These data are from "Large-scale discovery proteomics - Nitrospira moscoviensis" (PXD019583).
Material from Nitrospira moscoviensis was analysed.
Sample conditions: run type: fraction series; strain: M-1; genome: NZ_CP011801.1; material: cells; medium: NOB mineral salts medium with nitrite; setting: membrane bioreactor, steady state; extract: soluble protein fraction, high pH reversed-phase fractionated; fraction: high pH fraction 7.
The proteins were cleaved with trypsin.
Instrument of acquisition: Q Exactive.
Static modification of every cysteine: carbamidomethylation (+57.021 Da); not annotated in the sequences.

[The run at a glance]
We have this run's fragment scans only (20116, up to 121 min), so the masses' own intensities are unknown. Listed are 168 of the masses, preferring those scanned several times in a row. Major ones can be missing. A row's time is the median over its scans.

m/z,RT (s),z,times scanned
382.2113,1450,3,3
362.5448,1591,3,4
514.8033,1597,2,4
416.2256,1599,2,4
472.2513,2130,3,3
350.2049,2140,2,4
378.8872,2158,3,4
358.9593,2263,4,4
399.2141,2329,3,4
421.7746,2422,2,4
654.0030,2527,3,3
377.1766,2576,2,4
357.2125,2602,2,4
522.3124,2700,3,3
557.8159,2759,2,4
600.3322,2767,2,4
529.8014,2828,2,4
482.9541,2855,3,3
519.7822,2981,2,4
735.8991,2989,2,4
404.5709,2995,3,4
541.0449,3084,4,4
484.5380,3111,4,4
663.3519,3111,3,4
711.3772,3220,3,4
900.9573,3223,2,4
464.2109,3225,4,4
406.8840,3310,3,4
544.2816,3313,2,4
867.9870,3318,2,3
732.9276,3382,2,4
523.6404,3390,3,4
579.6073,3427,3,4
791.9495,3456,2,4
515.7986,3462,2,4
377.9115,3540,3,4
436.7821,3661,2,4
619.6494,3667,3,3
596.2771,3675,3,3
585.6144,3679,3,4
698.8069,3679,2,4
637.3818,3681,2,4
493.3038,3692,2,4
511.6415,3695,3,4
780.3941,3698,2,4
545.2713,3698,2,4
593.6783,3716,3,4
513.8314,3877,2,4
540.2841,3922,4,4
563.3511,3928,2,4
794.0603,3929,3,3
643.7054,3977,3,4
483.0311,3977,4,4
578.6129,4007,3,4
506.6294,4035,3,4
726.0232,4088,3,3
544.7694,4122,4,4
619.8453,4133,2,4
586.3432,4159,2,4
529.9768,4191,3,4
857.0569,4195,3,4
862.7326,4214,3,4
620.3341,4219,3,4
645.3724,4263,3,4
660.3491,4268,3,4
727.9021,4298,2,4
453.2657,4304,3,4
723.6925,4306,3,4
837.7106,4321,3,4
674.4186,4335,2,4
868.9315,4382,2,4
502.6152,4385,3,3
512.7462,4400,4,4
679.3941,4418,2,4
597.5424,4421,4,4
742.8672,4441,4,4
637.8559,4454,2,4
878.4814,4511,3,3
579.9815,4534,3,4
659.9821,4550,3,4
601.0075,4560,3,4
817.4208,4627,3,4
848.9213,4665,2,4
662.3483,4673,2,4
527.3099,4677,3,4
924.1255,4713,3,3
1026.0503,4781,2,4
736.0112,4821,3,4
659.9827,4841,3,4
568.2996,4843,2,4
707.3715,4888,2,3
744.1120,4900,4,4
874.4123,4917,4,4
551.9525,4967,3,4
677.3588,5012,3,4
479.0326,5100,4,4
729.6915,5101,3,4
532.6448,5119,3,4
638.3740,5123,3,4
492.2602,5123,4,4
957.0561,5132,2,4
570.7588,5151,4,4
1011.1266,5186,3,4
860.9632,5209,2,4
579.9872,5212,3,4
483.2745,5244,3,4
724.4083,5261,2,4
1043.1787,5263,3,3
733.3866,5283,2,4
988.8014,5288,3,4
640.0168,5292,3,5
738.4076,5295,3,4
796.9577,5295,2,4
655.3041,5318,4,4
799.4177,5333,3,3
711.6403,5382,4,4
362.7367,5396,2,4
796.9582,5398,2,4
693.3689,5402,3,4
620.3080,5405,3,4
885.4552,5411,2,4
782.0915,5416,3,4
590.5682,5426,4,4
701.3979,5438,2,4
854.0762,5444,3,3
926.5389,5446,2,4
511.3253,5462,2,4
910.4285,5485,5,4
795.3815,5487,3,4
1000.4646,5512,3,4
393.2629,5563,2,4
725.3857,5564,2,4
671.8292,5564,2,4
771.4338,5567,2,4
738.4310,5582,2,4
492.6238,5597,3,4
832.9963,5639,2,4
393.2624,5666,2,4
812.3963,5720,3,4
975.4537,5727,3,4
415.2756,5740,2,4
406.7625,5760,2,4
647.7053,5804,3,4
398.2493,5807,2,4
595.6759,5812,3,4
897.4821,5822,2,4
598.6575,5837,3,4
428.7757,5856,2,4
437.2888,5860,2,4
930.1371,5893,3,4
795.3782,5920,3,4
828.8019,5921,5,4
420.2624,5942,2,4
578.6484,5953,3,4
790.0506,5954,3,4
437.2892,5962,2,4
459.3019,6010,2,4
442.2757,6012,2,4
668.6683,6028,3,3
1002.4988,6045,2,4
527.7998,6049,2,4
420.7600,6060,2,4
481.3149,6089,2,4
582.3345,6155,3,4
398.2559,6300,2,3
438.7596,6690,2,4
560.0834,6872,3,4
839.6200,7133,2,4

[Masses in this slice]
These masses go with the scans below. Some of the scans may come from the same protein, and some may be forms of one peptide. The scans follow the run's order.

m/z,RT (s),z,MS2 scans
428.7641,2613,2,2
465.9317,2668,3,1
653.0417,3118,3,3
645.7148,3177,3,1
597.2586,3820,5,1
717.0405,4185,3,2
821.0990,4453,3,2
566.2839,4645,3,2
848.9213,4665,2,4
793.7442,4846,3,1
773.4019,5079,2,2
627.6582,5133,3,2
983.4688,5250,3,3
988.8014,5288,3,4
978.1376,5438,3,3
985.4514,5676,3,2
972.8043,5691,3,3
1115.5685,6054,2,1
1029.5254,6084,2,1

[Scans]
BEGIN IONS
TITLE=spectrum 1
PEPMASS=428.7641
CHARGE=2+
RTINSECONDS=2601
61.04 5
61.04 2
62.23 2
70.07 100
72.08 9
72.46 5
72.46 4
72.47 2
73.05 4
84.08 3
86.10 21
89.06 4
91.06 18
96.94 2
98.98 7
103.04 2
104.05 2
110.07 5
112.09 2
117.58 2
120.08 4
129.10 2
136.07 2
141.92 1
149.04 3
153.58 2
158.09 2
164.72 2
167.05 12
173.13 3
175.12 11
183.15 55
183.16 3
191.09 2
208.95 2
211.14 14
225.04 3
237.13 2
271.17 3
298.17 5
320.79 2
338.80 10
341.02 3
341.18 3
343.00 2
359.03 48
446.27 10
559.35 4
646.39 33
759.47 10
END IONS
Peak annotations: 70.07 (P immonium) | 86.10 (L/I immonium) | 112.09 (R-NH3 immonium) | 158.09 (y1-NH3) | 175.12 (y1) | 183.15 (a2) | 211.14 (b2) | 271.17 (y2-NH3) | 298.17 (b3) | 446.27 (y4) | 559.35 (y5) | 646.39 (y6) | 759.47 (y7)
Candidate peptides:
  PLSISALR (confidence 98%)
Source protein: Uncharacterized protein (NITMOv2_4475, A0A0K2GIZ3)

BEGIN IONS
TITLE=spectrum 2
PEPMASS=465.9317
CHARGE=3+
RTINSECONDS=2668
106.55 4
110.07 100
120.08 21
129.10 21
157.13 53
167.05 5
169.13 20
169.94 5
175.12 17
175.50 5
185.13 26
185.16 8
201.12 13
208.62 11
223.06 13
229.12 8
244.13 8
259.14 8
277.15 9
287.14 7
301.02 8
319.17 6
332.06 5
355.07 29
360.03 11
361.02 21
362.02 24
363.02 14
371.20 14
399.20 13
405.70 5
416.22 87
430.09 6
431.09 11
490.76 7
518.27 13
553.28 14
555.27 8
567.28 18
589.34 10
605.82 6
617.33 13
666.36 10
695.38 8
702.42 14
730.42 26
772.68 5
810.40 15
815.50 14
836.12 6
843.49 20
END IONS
Peak annotations: 110.07 (H immonium) | 120.08 (b2-NH3²⁺) | 175.12 (y1) | 208.62 (y4²⁺) | 277.15 (y5²⁺) | 319.17 (y3) | 371.20 (b3) | 399.20 (y4-NH3) | 416.22 (y4) | 518.27 (b4) | 553.28 (y5) | 617.33 (b5) | 666.36 (y6) | 730.42 (b6)
Candidate peptides:
  RVDFVLLHPGSR (confidence 99%)
Source protein: DUF2726 domain-containing protein (NITMOv2_0312, A0A0K2G738)

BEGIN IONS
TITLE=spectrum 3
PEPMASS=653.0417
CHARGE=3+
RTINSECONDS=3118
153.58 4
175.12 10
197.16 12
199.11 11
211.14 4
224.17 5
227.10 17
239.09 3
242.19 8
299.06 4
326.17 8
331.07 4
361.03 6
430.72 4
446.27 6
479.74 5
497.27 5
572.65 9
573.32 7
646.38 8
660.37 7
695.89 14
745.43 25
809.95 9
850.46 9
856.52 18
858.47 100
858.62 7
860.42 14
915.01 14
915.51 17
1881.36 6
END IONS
Peak annotations: none
Candidate peptides: no confident match

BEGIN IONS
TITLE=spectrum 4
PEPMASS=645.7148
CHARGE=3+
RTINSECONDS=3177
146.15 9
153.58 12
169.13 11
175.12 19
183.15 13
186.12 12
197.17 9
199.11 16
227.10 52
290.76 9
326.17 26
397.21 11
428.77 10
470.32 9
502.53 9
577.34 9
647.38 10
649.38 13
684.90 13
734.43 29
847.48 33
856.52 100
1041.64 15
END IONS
Peak annotations: 175.12 (y1) | 186.12 (GK internal) | 199.11 (PE-CO internal) | 227.10 (PE internal) | 326.17 (PEV internal) | 397.21 (PEVA internal) | 428.77 (y8²⁺) | 649.38 (y13²⁺) | 684.90 (y14²⁺) | 734.43 (y15²⁺) | 847.48 (y17²⁺) | 856.52 (y8) | 1041.64 (y10)
Candidate peptides:
  KLPEVAGAQGKPLSISALR (confidence 90%)
Source protein: Uncharacterized protein (NITMOv2_4475, A0A0K2GIZ3)

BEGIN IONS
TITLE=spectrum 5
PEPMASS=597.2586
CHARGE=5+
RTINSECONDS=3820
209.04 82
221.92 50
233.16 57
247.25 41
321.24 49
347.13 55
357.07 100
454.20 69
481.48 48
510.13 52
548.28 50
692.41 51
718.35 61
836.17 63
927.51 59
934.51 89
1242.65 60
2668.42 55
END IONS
Peak annotations: none
Candidate peptides: none found

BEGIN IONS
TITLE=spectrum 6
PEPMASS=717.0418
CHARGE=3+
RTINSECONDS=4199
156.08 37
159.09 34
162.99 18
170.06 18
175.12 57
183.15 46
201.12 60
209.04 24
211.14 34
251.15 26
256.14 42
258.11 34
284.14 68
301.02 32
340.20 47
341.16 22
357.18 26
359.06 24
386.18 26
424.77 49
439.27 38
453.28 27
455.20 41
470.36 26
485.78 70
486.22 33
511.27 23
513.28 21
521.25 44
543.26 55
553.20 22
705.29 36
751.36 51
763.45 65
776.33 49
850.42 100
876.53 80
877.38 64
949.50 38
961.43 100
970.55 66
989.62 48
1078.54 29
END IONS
Peak annotations: 156.08 (y1) | 159.09 (W immonium) | 183.15 (a2) | 211.14 (b2) | 340.20 (PGGK internal) | 341.16 (y3) | 453.28 (b5) | 455.20 (y4) | 705.29 (y6) | 763.45 (b9) | 776.33 (y7) | 876.53 (b10) | 877.38 (y8) | 989.62 (b11)
Candidate peptides:
  IPGGKPVGGLIPWTASYNQGH (confidence 99%)
Source protein: Uncharacterized protein (NITMOv2_4475, A0A0K2GIZ3)

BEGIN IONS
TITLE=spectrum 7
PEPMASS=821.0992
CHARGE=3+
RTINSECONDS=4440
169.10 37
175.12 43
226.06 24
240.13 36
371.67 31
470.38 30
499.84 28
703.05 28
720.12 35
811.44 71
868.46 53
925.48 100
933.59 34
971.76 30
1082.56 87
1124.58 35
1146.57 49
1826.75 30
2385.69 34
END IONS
Peak annotations: 175.12 (y1) | 240.13 (PAA internal) | 811.44 (y9) | 868.46 (y10) | 925.48 (y11) | 1124.58 (y13)
Candidate peptides:
  ASGLFVLPAAPQGGAAQGGPSGAGPAVR (confidence 60%)
Source protein: General secretion pathway protein C (NITMOv2_2104, A0A0K2GC34), if the peptide is right

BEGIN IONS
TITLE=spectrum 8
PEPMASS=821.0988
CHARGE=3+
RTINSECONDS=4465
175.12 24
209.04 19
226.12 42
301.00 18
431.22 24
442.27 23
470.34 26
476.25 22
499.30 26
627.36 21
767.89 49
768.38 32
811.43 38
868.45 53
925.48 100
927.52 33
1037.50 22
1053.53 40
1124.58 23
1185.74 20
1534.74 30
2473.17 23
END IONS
Peak annotations: 175.12 (y1) | 226.12 (PQ internal) | 442.27 (y4) | 476.25 (b5) | 499.30 (y5) | 627.36 (y7) | 767.89 (y18²⁺) | 811.43 (y9) | 868.45 (y10) | 925.48 (y11) | 927.52 (b10) | 1053.53 (y12) | 1124.58 (y13) | 1534.74 (y18)
Candidate peptides:
  ASGLFVLPAAPQGGAAQGGPSGAGPAVR (confidence 90%)
Source protein: General secretion pathway protein C (NITMOv2_2104, A0A0K2GC34)

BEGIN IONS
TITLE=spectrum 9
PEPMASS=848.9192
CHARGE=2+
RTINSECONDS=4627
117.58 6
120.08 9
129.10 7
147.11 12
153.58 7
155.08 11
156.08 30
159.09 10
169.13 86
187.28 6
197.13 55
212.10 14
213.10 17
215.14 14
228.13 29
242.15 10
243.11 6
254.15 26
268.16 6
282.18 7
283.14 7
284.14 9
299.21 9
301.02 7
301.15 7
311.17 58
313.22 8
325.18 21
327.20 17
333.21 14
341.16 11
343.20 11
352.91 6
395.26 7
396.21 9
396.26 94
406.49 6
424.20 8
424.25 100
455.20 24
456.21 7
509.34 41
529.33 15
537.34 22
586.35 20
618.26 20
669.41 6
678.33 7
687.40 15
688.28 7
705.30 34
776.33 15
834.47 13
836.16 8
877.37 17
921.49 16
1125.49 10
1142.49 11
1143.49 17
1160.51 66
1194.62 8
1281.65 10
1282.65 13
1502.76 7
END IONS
Relative to scan 6, this peptide measures about 452.28 Da lighter. Shared peaks include scan 6's y1, y3, y4, y6, y7 and y8. Shifted by that mass: that scan's b9 to 311.17 (b4 here), b10 to 424.25 (b5 here), b11 to 537.34 (b6 here).
Peak annotations: 156.08 (y1) | 159.09 (W immonium) | 169.13 (a2) | 197.13 (b2) | 213.10 (y2) | 228.13 (GGL internal) | 243.11 (NQ internal) | 254.15 (b3) | 284.14 (PW internal) | 311.17 (b4) | 327.20 (VGGL internal) | 341.16 (y3) | 396.26 (a5) | 424.25 (b5) | 455.20 (y4) | 509.34 (a6) | 537.34 (b6) | 618.26 (y5) | 705.30 (y6) | 776.33 (y7) | 877.37 (y8) | 1142.49 (y10-H2O) | 1143.49 (y10-NH3) | 1160.51 (y10)
Candidate peptides:
  PVGGLIPWTASYNQGH (confidence 99%)
Source protein: Uncharacterized protein (NITMOv2_4475, A0A0K2GIZ3)

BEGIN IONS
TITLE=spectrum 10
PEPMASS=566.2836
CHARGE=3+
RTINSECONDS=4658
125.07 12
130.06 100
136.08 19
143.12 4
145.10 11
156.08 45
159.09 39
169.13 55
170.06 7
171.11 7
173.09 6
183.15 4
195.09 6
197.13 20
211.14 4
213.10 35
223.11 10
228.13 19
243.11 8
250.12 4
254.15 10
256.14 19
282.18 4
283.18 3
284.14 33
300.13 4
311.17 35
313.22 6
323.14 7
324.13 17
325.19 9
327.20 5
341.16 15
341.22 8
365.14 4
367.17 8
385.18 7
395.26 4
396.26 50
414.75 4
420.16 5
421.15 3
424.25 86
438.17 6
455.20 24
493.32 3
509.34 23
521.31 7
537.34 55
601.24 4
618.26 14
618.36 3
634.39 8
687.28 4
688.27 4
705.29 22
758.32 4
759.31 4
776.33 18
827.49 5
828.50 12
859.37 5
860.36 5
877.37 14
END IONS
The same neutral mass as scan 9, at another charge. Shared peaks include that scan's y1, y2, y3, y4, y5, y6, y7 and y8.
Peak annotations: 136.08 (Y immonium) | 143.12 (GL-CO internal) | 145.10 (TA-CO internal) | 156.08 (y1) | 159.09 (W immonium) | 169.13 (a2) | 171.11 (GL internal) | 173.09 (TA internal) | 183.15 (IP-CO internal) | 195.09 (y2-H2O) | 197.13 (b2) | 211.14 (IP internal) | 213.10 (y2) | 228.13 (GGL internal) | 243.11 (NQ internal) | 254.15 (b3) | 256.14 (PW-CO internal) | 283.18 (a4) | 284.14 (PW internal) | 300.13 (NQG internal) | 311.17 (b4) | 323.14 (y3-H2O) | 324.13 (y3-NH3) | 327.20 (VGGL internal) | 341.16 (y3) | 341.22 (GGLI internal) | 365.14 (SYN internal) | 367.17 (PWT-H2O internal) | 385.18 (PWT internal) | 396.26 (a5) | 424.25 (b5) | 438.17 (y4-NH3) | 455.20 (y4) | 509.34 (a6) | 537.34 (b6) | 601.24 (y5-NH3) | 618.26 (y5) | 634.39 (b7) | 687.28 (y6-H2O) | 688.27 (y6-NH3) | 705.29 (y6) | 758.32 (y7-H2O) | 759.31 (y7-NH3) | 776.33 (y7) | 859.37 (y8-H2O) | 877.37 (y8)
Candidate peptides:
  PVGGLIPWTASYNQGH (confidence 99%)
Source protein: Uncharacterized protein (NITMOv2_4475, A0A0K2GIZ3)

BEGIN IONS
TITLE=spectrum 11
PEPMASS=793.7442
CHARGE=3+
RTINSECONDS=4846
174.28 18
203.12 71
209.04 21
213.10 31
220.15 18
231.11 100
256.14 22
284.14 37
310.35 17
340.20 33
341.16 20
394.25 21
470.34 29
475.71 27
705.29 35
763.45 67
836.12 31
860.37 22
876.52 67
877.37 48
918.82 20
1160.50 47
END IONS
Relative to scan 6, the neutral mass is about 230.11 Da heavier. Shared peaks include scan 6's y3, y6 and y8.
Peak annotations: 203.12 (a2) | 213.10 (y2) | 231.11 (b2) | 256.14 (PW-CO internal) | 284.14 (PW internal) | 340.20 (PGGK internal) | 341.16 (y3) | 705.29 (y6) | 877.37 (y8) | 1160.50 (y10)
Candidate peptides:
  VMIPGGKPVGGLIPWTASYNQGH (confidence 90%)
Source protein: Uncharacterized protein (NITMOv2_4475, A0A0K2GIZ3)

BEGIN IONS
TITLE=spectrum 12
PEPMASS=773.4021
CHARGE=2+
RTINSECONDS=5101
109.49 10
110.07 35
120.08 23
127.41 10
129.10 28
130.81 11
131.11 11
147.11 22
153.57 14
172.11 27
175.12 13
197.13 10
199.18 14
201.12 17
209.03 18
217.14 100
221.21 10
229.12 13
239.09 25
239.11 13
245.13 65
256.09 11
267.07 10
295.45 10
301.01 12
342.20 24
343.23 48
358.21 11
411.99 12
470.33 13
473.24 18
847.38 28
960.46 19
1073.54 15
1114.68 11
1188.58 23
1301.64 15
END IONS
Peak annotations: 129.10 (y1-H2O) | 147.11 (y1) | 217.14 (a2) | 245.13 (b2) | 342.20 (LLD internal) | 343.23 (y3) | 358.21 (b3) | 473.24 (b4) | 847.38 (y7) | 960.46 (y8) | 1073.54 (y9) | 1188.58 (y10) | 1301.64 (y11)
Candidate peptides:
  MLLDLLCQSEPVK (confidence 99%)
Source protein: Glycosyl transferase family 1 domain-containing protein (NITMOv2_3507, A0A0K2GGE1)

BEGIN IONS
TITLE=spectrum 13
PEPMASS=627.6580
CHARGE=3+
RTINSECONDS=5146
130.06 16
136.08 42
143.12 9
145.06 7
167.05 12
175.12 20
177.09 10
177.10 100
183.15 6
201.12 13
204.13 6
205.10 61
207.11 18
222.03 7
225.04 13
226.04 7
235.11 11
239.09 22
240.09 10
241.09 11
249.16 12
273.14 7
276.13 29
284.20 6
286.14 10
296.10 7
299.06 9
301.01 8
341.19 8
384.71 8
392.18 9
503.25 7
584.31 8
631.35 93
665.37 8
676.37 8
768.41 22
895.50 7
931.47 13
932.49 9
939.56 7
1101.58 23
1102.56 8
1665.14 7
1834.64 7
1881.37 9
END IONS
Peak annotations: 136.08 (Y immonium) | 175.12 (y1) | 177.10 (a2) | 205.10 (b2) | 207.11 (AY-CO internal) | 235.11 (AY internal) | 276.13 (b3) | 284.20 (IGL internal) | 286.14 (DIG internal) | 384.71 (y6²⁺) | 392.18 (YLD internal) | 631.35 (y5) | 768.41 (y6) | 931.47 (y7) | 932.49 (b9-H2O) | 1101.58 (y9)
Candidate peptides:
  GFAYLDIGLYHPPVYR (confidence 90%)
Source protein: Anthranilate phosphoribosyltransferase (trpD, A0A0K2G7C8)

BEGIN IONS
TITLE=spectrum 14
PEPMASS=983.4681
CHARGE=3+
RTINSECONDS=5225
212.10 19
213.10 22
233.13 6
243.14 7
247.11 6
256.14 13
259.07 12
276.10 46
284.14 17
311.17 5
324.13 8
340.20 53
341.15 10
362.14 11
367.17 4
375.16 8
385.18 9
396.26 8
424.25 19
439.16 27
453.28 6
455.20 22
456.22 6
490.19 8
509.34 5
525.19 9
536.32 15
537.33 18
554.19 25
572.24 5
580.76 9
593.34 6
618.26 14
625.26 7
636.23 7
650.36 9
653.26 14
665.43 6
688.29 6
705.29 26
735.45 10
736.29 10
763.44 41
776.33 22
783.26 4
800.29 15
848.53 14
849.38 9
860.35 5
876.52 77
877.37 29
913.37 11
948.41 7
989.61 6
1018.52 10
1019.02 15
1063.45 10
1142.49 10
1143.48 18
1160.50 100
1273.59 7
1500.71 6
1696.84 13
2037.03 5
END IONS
Compared with scan 11, this peptide measures about 569.17 Da heavier. Recurring here: that scan's y2, y3, y6, y8 and y10. Moved by the same mass: that scan's b2 to 800.29 (b6 here).
Peak annotations: 212.10 (b2-CH4SO) | 213.10 (y2) | 243.14 (GGK internal) | 247.11 (VM[+15.9949] internal) | 256.14 (PW-CO internal) | 259.07 (b2-NH3) | 276.10 (b2) | 284.14 (PW internal) | 311.17 (PVGG internal) | 324.13 (y3-NH3) | 340.20 (PGGK internal) | 341.15 (y3) | 362.14 (DVM[+15.9949] internal) | 367.17 (PWT-H2O internal) | 375.16 (b3-CH4SO) | 385.18 (PWT internal) | 424.25 (PVGGL internal) | 439.16 (b3) | 455.20 (y4) | 490.19 (b4-CH4SO) | 536.32 (PGGKPV internal) | 537.33 (PVGGLI internal) | 554.19 (b4) | 572.24 (y10-NH3²⁺) | 580.76 (y10²⁺) | 618.26 (y5) | 625.26 (a5) | 636.23 (b5-NH3) | 653.26 (b5) | 705.29 (y6) | 736.29 (b6-CH4SO) | 776.33 (y7) | 783.26 (b6-NH3) | 800.29 (b6) | 849.38 (b7-CH4SO) | 860.35 (y8-NH3) | 877.37 (y8) | 913.37 (b7) | 1018.52 (y20²⁺) | 1019.02 (y20²⁺ M+1) | 1063.45 (y9) | 1142.49 (y10-H2O) | 1143.48 (y10-NH3) | 1160.50 (y10) | 1273.59 (y11) | 1500.71 (y14) | 1696.84 (y16)
Candidate peptides:
  M[+15.9949]QYDVM[+15.9949]IPGGKPVGGLIPWTASYNQGH (confidence 99%)
Source protein: Uncharacterized protein (NITMOv2_4475, A0A0K2GIZ3)

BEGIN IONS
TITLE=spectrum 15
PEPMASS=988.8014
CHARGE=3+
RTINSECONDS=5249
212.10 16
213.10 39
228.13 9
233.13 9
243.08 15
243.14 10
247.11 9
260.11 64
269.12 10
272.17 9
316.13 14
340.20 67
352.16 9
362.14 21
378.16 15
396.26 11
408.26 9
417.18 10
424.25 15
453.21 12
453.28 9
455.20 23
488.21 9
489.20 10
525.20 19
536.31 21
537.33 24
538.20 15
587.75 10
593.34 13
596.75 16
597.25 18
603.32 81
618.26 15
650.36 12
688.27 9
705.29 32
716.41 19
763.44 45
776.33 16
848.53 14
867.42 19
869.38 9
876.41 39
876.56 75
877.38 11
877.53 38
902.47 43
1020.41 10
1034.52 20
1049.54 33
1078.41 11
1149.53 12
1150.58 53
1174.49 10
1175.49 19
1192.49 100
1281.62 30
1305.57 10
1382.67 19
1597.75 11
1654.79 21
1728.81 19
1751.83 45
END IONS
Peak annotations: 212.10 (PGG internal) | 213.10 (y2) | 228.13 (GGL internal) | 243.08 (b2-NH3) | 243.14 (GGK internal) | 260.11 (b2) | 340.20 (PGGK internal) | 362.14 (DVM[+15.9949] internal) | 378.16 (YDV internal) | 417.18 (PW[+31.9898]T internal) | 424.25 (PVGGL internal) | 455.20 (y4) | 488.21 (PW[+31.9898]TA internal) | 525.20 (YDVM[+15.9949] internal) | 536.31 (PGGKPV internal) | 537.33 (PVGGLI internal) | 538.20 (b4) | 587.75 (y10-H2O²⁺) | 596.75 (y10²⁺) | 597.25 (y10²⁺ M+1) | 618.26 (y5) | 688.27 (y6-NH3) | 705.29 (y6) | 776.33 (y7) | 877.38 (y8) | 1034.52 (y20²⁺) | 1078.41 (y9-NH3) | 1174.49 (y10-H2O) | 1175.49 (y10-NH3) | 1192.49 (y10) | 1305.57 (y11) | 1728.81 (y16)
Candidate peptides:
  MQYDVM[+15.9949]IPGGKPVGGLIPW[+31.9898]TASYNQGH (confidence 40%)
Source protein: Uncharacterized protein (NITMOv2_4475, A0A0K2GIZ3), if the peptide is right

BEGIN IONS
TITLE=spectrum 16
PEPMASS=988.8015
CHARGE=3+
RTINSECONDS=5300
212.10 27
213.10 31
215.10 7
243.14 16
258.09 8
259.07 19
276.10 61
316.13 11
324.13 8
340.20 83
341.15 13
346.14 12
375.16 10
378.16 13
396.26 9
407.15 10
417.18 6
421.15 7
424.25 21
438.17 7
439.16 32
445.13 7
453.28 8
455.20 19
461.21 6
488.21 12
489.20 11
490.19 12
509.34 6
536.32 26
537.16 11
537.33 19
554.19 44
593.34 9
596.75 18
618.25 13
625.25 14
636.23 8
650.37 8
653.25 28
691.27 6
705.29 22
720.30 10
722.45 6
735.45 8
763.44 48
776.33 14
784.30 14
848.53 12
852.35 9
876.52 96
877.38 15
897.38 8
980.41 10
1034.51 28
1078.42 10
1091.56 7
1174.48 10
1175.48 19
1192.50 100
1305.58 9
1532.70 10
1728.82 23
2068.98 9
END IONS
Relative to scan 14, the neutral mass is about 16.00 Da heavier. Recurring here: scan 14's b5, y2, y3, y4, y5, y6, y7 and y8.
Peak annotations: 212.10 (b2-CH4SO) | 213.10 (y2) | 215.10 (DV internal) | 243.14 (GGK internal) | 258.09 (b2-H2O) | 259.07 (b2-NH3) | 276.10 (b2) | 316.13 (PW[+31.9898] internal) | 324.13 (y3-NH3) | 340.20 (PGGK internal) | 341.15 (y3) | 346.14 (DVM internal) | 375.16 (b3-CH4SO) | 378.16 (YDV internal) | 407.15 (QYD internal) | 417.18 (PW[+31.9898]T internal) | 421.15 (b3-H2O) | 424.25 (PVGGL internal) | 438.17 (y4-NH3) | 439.16 (b3) | 455.20 (y4) | 488.21 (PW[+31.9898]TA internal) | 490.19 (b4-CH4SO) | 536.32 (PGGKPV internal) | 537.16 (b4-NH3) | 537.33 (PVGGLI internal) | 554.19 (b4) | 596.75 (y10²⁺) | 618.25 (y5) | 636.23 (b5-NH3) | 653.25 (b5) | 705.29 (y6) | 720.30 (b6-CH4SO) | 776.33 (y7) | 784.30 (b6) | 877.38 (y8) | 897.38 (b7) | 1034.51 (y20²⁺) | 1078.42 (y9-NH3) | 1174.48 (y10-H2O) | 1175.48 (y10-NH3) | 1192.50 (y10) | 1305.58 (y11) | 1532.70 (y14) | 1728.82 (y16)
Candidate peptides:
  M[+15.9949]QYDVMIPGGKPVGGLIPW[+31.9898]TASYNQGH (confidence 90%)
Source protein: Uncharacterized protein (NITMOv2_4475, A0A0K2GIZ3)

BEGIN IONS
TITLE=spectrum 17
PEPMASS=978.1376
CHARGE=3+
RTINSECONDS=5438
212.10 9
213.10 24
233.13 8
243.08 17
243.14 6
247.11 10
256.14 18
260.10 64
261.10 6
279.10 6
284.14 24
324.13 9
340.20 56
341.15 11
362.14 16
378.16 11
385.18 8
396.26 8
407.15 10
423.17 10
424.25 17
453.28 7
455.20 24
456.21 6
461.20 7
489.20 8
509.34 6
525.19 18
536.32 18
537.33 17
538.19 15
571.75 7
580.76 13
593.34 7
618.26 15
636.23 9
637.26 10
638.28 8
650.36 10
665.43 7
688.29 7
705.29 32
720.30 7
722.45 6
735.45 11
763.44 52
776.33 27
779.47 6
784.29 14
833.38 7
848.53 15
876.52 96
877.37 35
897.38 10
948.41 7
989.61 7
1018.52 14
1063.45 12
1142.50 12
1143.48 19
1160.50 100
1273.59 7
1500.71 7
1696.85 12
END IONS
Compared with scan 14, this peptide measures about 15.99 Da lighter. The peaks in common include scan 14's y8, y9, y10, y10²⁺, y11, y14, y16 and y20²⁺. Moved by the same mass: scan 14's b2 to 260.10, b3 to 423.17, b4 to 538.19, b5 to 637.26, b6 to 784.29.
Peak annotations: 212.10 (PGG internal) | 213.10 (y2) | 243.08 (b2-NH3) | 243.14 (GGK internal) | 247.11 (VM[+15.9949] internal) | 256.14 (PW-CO internal) | 260.10 (b2) | 279.10 (YD internal) | 284.14 (PW internal) | 324.13 (y3-NH3) | 340.20 (PGGK internal) | 341.15 (y3) | 362.14 (DVM[+15.9949] internal) | 378.16 (YDV internal) | 385.18 (PWT internal) | 407.15 (QYD internal) | 423.17 (b3) | 424.25 (PVGGL internal) | 455.20 (y4) | 536.32 (PGGKPV internal) | 537.33 (PVGGLI internal) | 538.19 (b4) | 571.75 (y10-H2O²⁺) | 580.76 (y10²⁺) | 618.26 (y5) | 637.26 (b5) | 705.29 (y6) | 720.30 (b6-CH4SO) | 776.33 (y7) | 784.29 (b6) | 833.38 (b7-CH4SO) | 877.37 (y8) | 897.38 (b7) | 1018.52 (y20²⁺) | 1063.45 (y9) | 1142.50 (y10-H2O) | 1143.48 (y10-NH3) | 1160.50 (y10) | 1273.59 (y11) | 1500.71 (y14) | 1696.85 (y16)
Candidate peptides:
  MQYDVM[+15.9949]IPGGKPVGGLIPWTASYNQGH (confidence 99%)
Source protein: Uncharacterized protein (NITMOv2_4475, A0A0K2GIZ3)

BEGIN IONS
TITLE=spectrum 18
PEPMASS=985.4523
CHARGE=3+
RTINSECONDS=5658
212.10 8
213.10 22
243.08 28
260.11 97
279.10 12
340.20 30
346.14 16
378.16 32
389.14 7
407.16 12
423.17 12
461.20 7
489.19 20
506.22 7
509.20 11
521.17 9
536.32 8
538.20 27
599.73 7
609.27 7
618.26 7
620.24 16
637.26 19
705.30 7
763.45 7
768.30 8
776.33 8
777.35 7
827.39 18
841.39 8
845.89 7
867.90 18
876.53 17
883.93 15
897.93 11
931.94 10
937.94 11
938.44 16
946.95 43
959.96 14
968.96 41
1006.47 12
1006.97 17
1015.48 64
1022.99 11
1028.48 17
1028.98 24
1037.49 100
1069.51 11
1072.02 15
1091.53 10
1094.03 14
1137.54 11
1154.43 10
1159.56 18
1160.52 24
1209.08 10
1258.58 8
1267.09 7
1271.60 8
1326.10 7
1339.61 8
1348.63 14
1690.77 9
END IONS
Peak annotations: none
Candidate peptides: not identified

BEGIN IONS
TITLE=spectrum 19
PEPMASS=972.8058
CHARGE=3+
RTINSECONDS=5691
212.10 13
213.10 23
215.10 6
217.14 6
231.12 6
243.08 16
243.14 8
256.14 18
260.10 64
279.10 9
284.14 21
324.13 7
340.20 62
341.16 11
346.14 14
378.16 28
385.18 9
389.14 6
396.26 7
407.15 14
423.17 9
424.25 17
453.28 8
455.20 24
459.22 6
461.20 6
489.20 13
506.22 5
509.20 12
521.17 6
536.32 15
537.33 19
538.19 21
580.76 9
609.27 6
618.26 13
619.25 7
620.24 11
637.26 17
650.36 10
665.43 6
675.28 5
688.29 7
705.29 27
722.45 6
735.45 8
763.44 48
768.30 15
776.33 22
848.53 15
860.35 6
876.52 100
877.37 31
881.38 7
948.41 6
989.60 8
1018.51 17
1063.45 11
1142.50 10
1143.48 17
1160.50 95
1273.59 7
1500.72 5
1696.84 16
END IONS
Relative to scan 17, this peptide measures about 16.00 Da lighter. Recurring here: that scan's y8, y9, y10, y10²⁺, y11, y14, y16 and y20²⁺. Shifted by that mass: scan 17's b6 to 768.30, b7 to 881.38.
Peak annotations: 212.10 (PGG internal) | 213.10 (y2) | 215.10 (DV internal) | 231.12 (VM internal) | 243.08 (b2-NH3) | 243.14 (GGK internal) | 256.14 (PW-CO internal) | 260.10 (b2) | 279.10 (YD internal) | 284.14 (PW internal) | 324.13 (y3-NH3) | 340.20 (PGGK internal) | 341.16 (y3) | 346.14 (DVM internal) | 378.16 (YDV internal) | 385.18 (PWT internal) | 407.15 (QYD internal) | 423.17 (b3) | 424.25 (PVGGL internal) | 455.20 (y4) | 459.22 (DVMI internal) | 506.22 (QYDV internal) | 509.20 (YDVM internal) | 521.17 (b4-NH3) | 536.32 (PGGKPV internal) | 537.33 (PVGGLI internal) | 538.19 (b4) | 580.76 (y10²⁺) | 609.27 (a5) | 618.26 (y5) | 619.25 (b5-H2O) | 620.24 (b5-NH3) | 637.26 (b5) | 705.29 (y6) | 768.30 (b6) | 776.33 (y7) | 860.35 (y8-NH3) | 877.37 (y8) | 881.38 (b7) | 1018.51 (y20²⁺) | 1063.45 (y9) | 1142.50 (y10-H2O) | 1143.48 (y10-NH3) | 1160.50 (y10) | 1273.59 (y11) | 1500.72 (y14) | 1696.84 (y16)
Candidate peptides:
  MQYDVMIPGGKPVGGLIPWTASYNQGH (confidence 99%)
Source protein: Uncharacterized protein (NITMOv2_4475, A0A0K2GIZ3)

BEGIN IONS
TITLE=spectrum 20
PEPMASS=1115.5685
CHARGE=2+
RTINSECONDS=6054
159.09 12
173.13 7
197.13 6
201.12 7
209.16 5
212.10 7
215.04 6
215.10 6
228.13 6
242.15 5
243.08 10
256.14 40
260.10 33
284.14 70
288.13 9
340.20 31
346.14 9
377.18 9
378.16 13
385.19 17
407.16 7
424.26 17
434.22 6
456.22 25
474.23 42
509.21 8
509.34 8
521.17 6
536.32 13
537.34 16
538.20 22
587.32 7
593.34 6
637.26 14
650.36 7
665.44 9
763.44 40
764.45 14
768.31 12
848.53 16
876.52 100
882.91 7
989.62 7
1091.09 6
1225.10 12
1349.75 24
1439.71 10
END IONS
Compared with scan 19, this peptide measures about 686.27 Da lighter. Shared peaks include that scan's b2, b4, b5 and b6. Moved by the same mass: that scan's y9 to 377.18 (y3 here), y10 to 474.23 (y4 here), y11 to 587.32 (y5 here).
Peak annotations: 159.09 (W immonium) | 212.10 (PGG internal) | 228.13 (GGL internal) | 243.08 (b2-NH3) | 260.10 (b2) | 340.20 (PGGK internal) | 346.14 (DVM internal) | 377.18 (y3) | 378.16 (YDV internal) | 385.19 (PWT internal) | 407.16 (QYD internal) | 424.26 (PVGGL internal) | 456.22 (y4-H2O) | 474.23 (y4) | 521.17 (b4-NH3) | 536.32 (PGGKPV internal) | 537.34 (PVGGLI internal) | 538.20 (b4) | 587.32 (y5) | 637.26 (b5) | 768.31 (b6) | 1349.75 (y14)
Candidate peptides:
  MQYDVMIPGGKPVGGLIPWTA (confidence 90%)
Source protein: Uncharacterized protein (NITMOv2_4475, A0A0K2GIZ3)

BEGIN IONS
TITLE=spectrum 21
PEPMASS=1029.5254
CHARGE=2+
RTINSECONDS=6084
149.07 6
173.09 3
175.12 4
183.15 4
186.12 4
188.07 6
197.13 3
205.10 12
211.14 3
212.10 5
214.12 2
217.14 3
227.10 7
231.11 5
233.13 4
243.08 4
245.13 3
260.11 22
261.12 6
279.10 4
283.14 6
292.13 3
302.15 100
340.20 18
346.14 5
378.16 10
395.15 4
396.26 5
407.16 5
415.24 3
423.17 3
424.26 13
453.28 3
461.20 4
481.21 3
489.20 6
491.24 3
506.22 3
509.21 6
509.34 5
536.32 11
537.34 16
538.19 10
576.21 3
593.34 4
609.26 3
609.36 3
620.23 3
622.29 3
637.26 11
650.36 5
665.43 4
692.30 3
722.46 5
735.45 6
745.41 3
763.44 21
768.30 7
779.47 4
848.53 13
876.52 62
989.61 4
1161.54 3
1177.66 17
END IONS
Compared with scan 20, this peptide measures about 172.09 Da lighter. Shared peaks include scan 20's b2, b4, b5 and b6. Moved by the same mass: scan 20's y3 to 205.10 (y1 here), y4 to 302.15 (y2 here), y5 to 415.24 (y3 here), y14 to 1177.66 (y12 here).
Peak annotations: 205.10 (y1) | 212.10 (PGG internal) | 214.12 (VGG internal) | 243.08 (b2-NH3) | 260.11 (b2) | 302.15 (y2) | 340.20 (PGGK internal) | 346.14 (DVM internal) | 378.16 (YDV internal) | 407.16 (QYD internal) | 415.24 (y3) | 423.17 (b3) | 424.26 (PVGGL internal) | 506.22 (QYDV internal) | 509.21 (YDVM internal) | 536.32 (PGGKPV internal) | 537.34 (PVGGLI internal) | 538.19 (b4) | 609.26 (a5) | 637.26 (b5) | 768.30 (b6) | 1177.66 (y12)
Candidate peptides:
  MQYDVMIPGGKPVGGLIPW (confidence 99%)
Source protein: Uncharacterized protein (NITMOv2_4475, A0A0K2GIZ3)

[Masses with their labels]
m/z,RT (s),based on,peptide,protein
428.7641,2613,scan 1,PLSISALR,Uncharacterized protein (A0A0K2GIZ3)
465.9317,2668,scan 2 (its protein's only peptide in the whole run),RVDFVLLHPGSR,DUF2726 domain-containing protein (A0A0K2G738) (rests on one peptide)
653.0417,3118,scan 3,unassigned,-
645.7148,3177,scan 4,KLPEVAGAQGKPLSISALR,Uncharacterized protein (A0A0K2GIZ3)
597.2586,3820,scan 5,unassigned,-
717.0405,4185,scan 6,IPGGKPVGGLIPWTASYNQGH,Uncharacterized protein (A0A0K2GIZ3)
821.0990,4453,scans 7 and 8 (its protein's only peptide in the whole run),ASGLFVLPAAPQGGAAQGGPSGAGPAVR,General secretion pathway protein C (A0A0K2GC34) (rests on one peptide)
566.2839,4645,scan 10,PVGGLIPWTASYNQGH,Uncharacterized protein (A0A0K2GIZ3)
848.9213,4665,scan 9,PVGGLIPWTASYNQGH,Uncharacterized protein (A0A0K2GIZ3)
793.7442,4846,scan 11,VMIPGGKPVGGLIPWTASYNQGH,Uncharacterized protein (A0A0K2GIZ3)
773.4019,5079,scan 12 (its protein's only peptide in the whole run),MLLDLLCQSEPVK,Glycosyl transferase family 1 domain-containing protein (A0A0K2GGE1) (rests on one peptide)
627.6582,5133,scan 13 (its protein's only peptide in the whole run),GFAYLDIGLYHPPVYR,trpD (rests on one peptide)
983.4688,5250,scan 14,M[+15.9949]QYDVM[+15.9949]IPGGKPVGGLIPWTASYNQGH,Uncharacterized protein (A0A0K2GIZ3)
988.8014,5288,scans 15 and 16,M[+15.9949]QYDVMIPGGKPVGGLIPW[+31.9898]TASYNQGH,Uncharacterized protein (A0A0K2GIZ3)
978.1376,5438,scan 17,MQYDVM[+15.9949]IPGGKPVGGLIPWTASYNQGH,Uncharacterized protein (A0A0K2GIZ3)
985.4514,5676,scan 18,unassigned,-
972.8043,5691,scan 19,MQYDVMIPGGKPVGGLIPWTASYNQGH,Uncharacterized protein (A0A0K2GIZ3)
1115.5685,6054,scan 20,MQYDVMIPGGKPVGGLIPWTA,Uncharacterized protein (A0A0K2GIZ3)
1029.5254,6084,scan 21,MQYDVMIPGGKPVGGLIPW,Uncharacterized protein (A0A0K2GIZ3)

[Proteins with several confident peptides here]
- Scans 1, 4, 6, 9, 10, 11, 14, 16, 17, 19, 20 and 21: 8 peptides of Uncharacterized protein (NITMOv2_4475, A0A0K2GIZ3). These scans cover residues 141-159 and 192-218 of its 218 residues. Scan 15 may belong here too.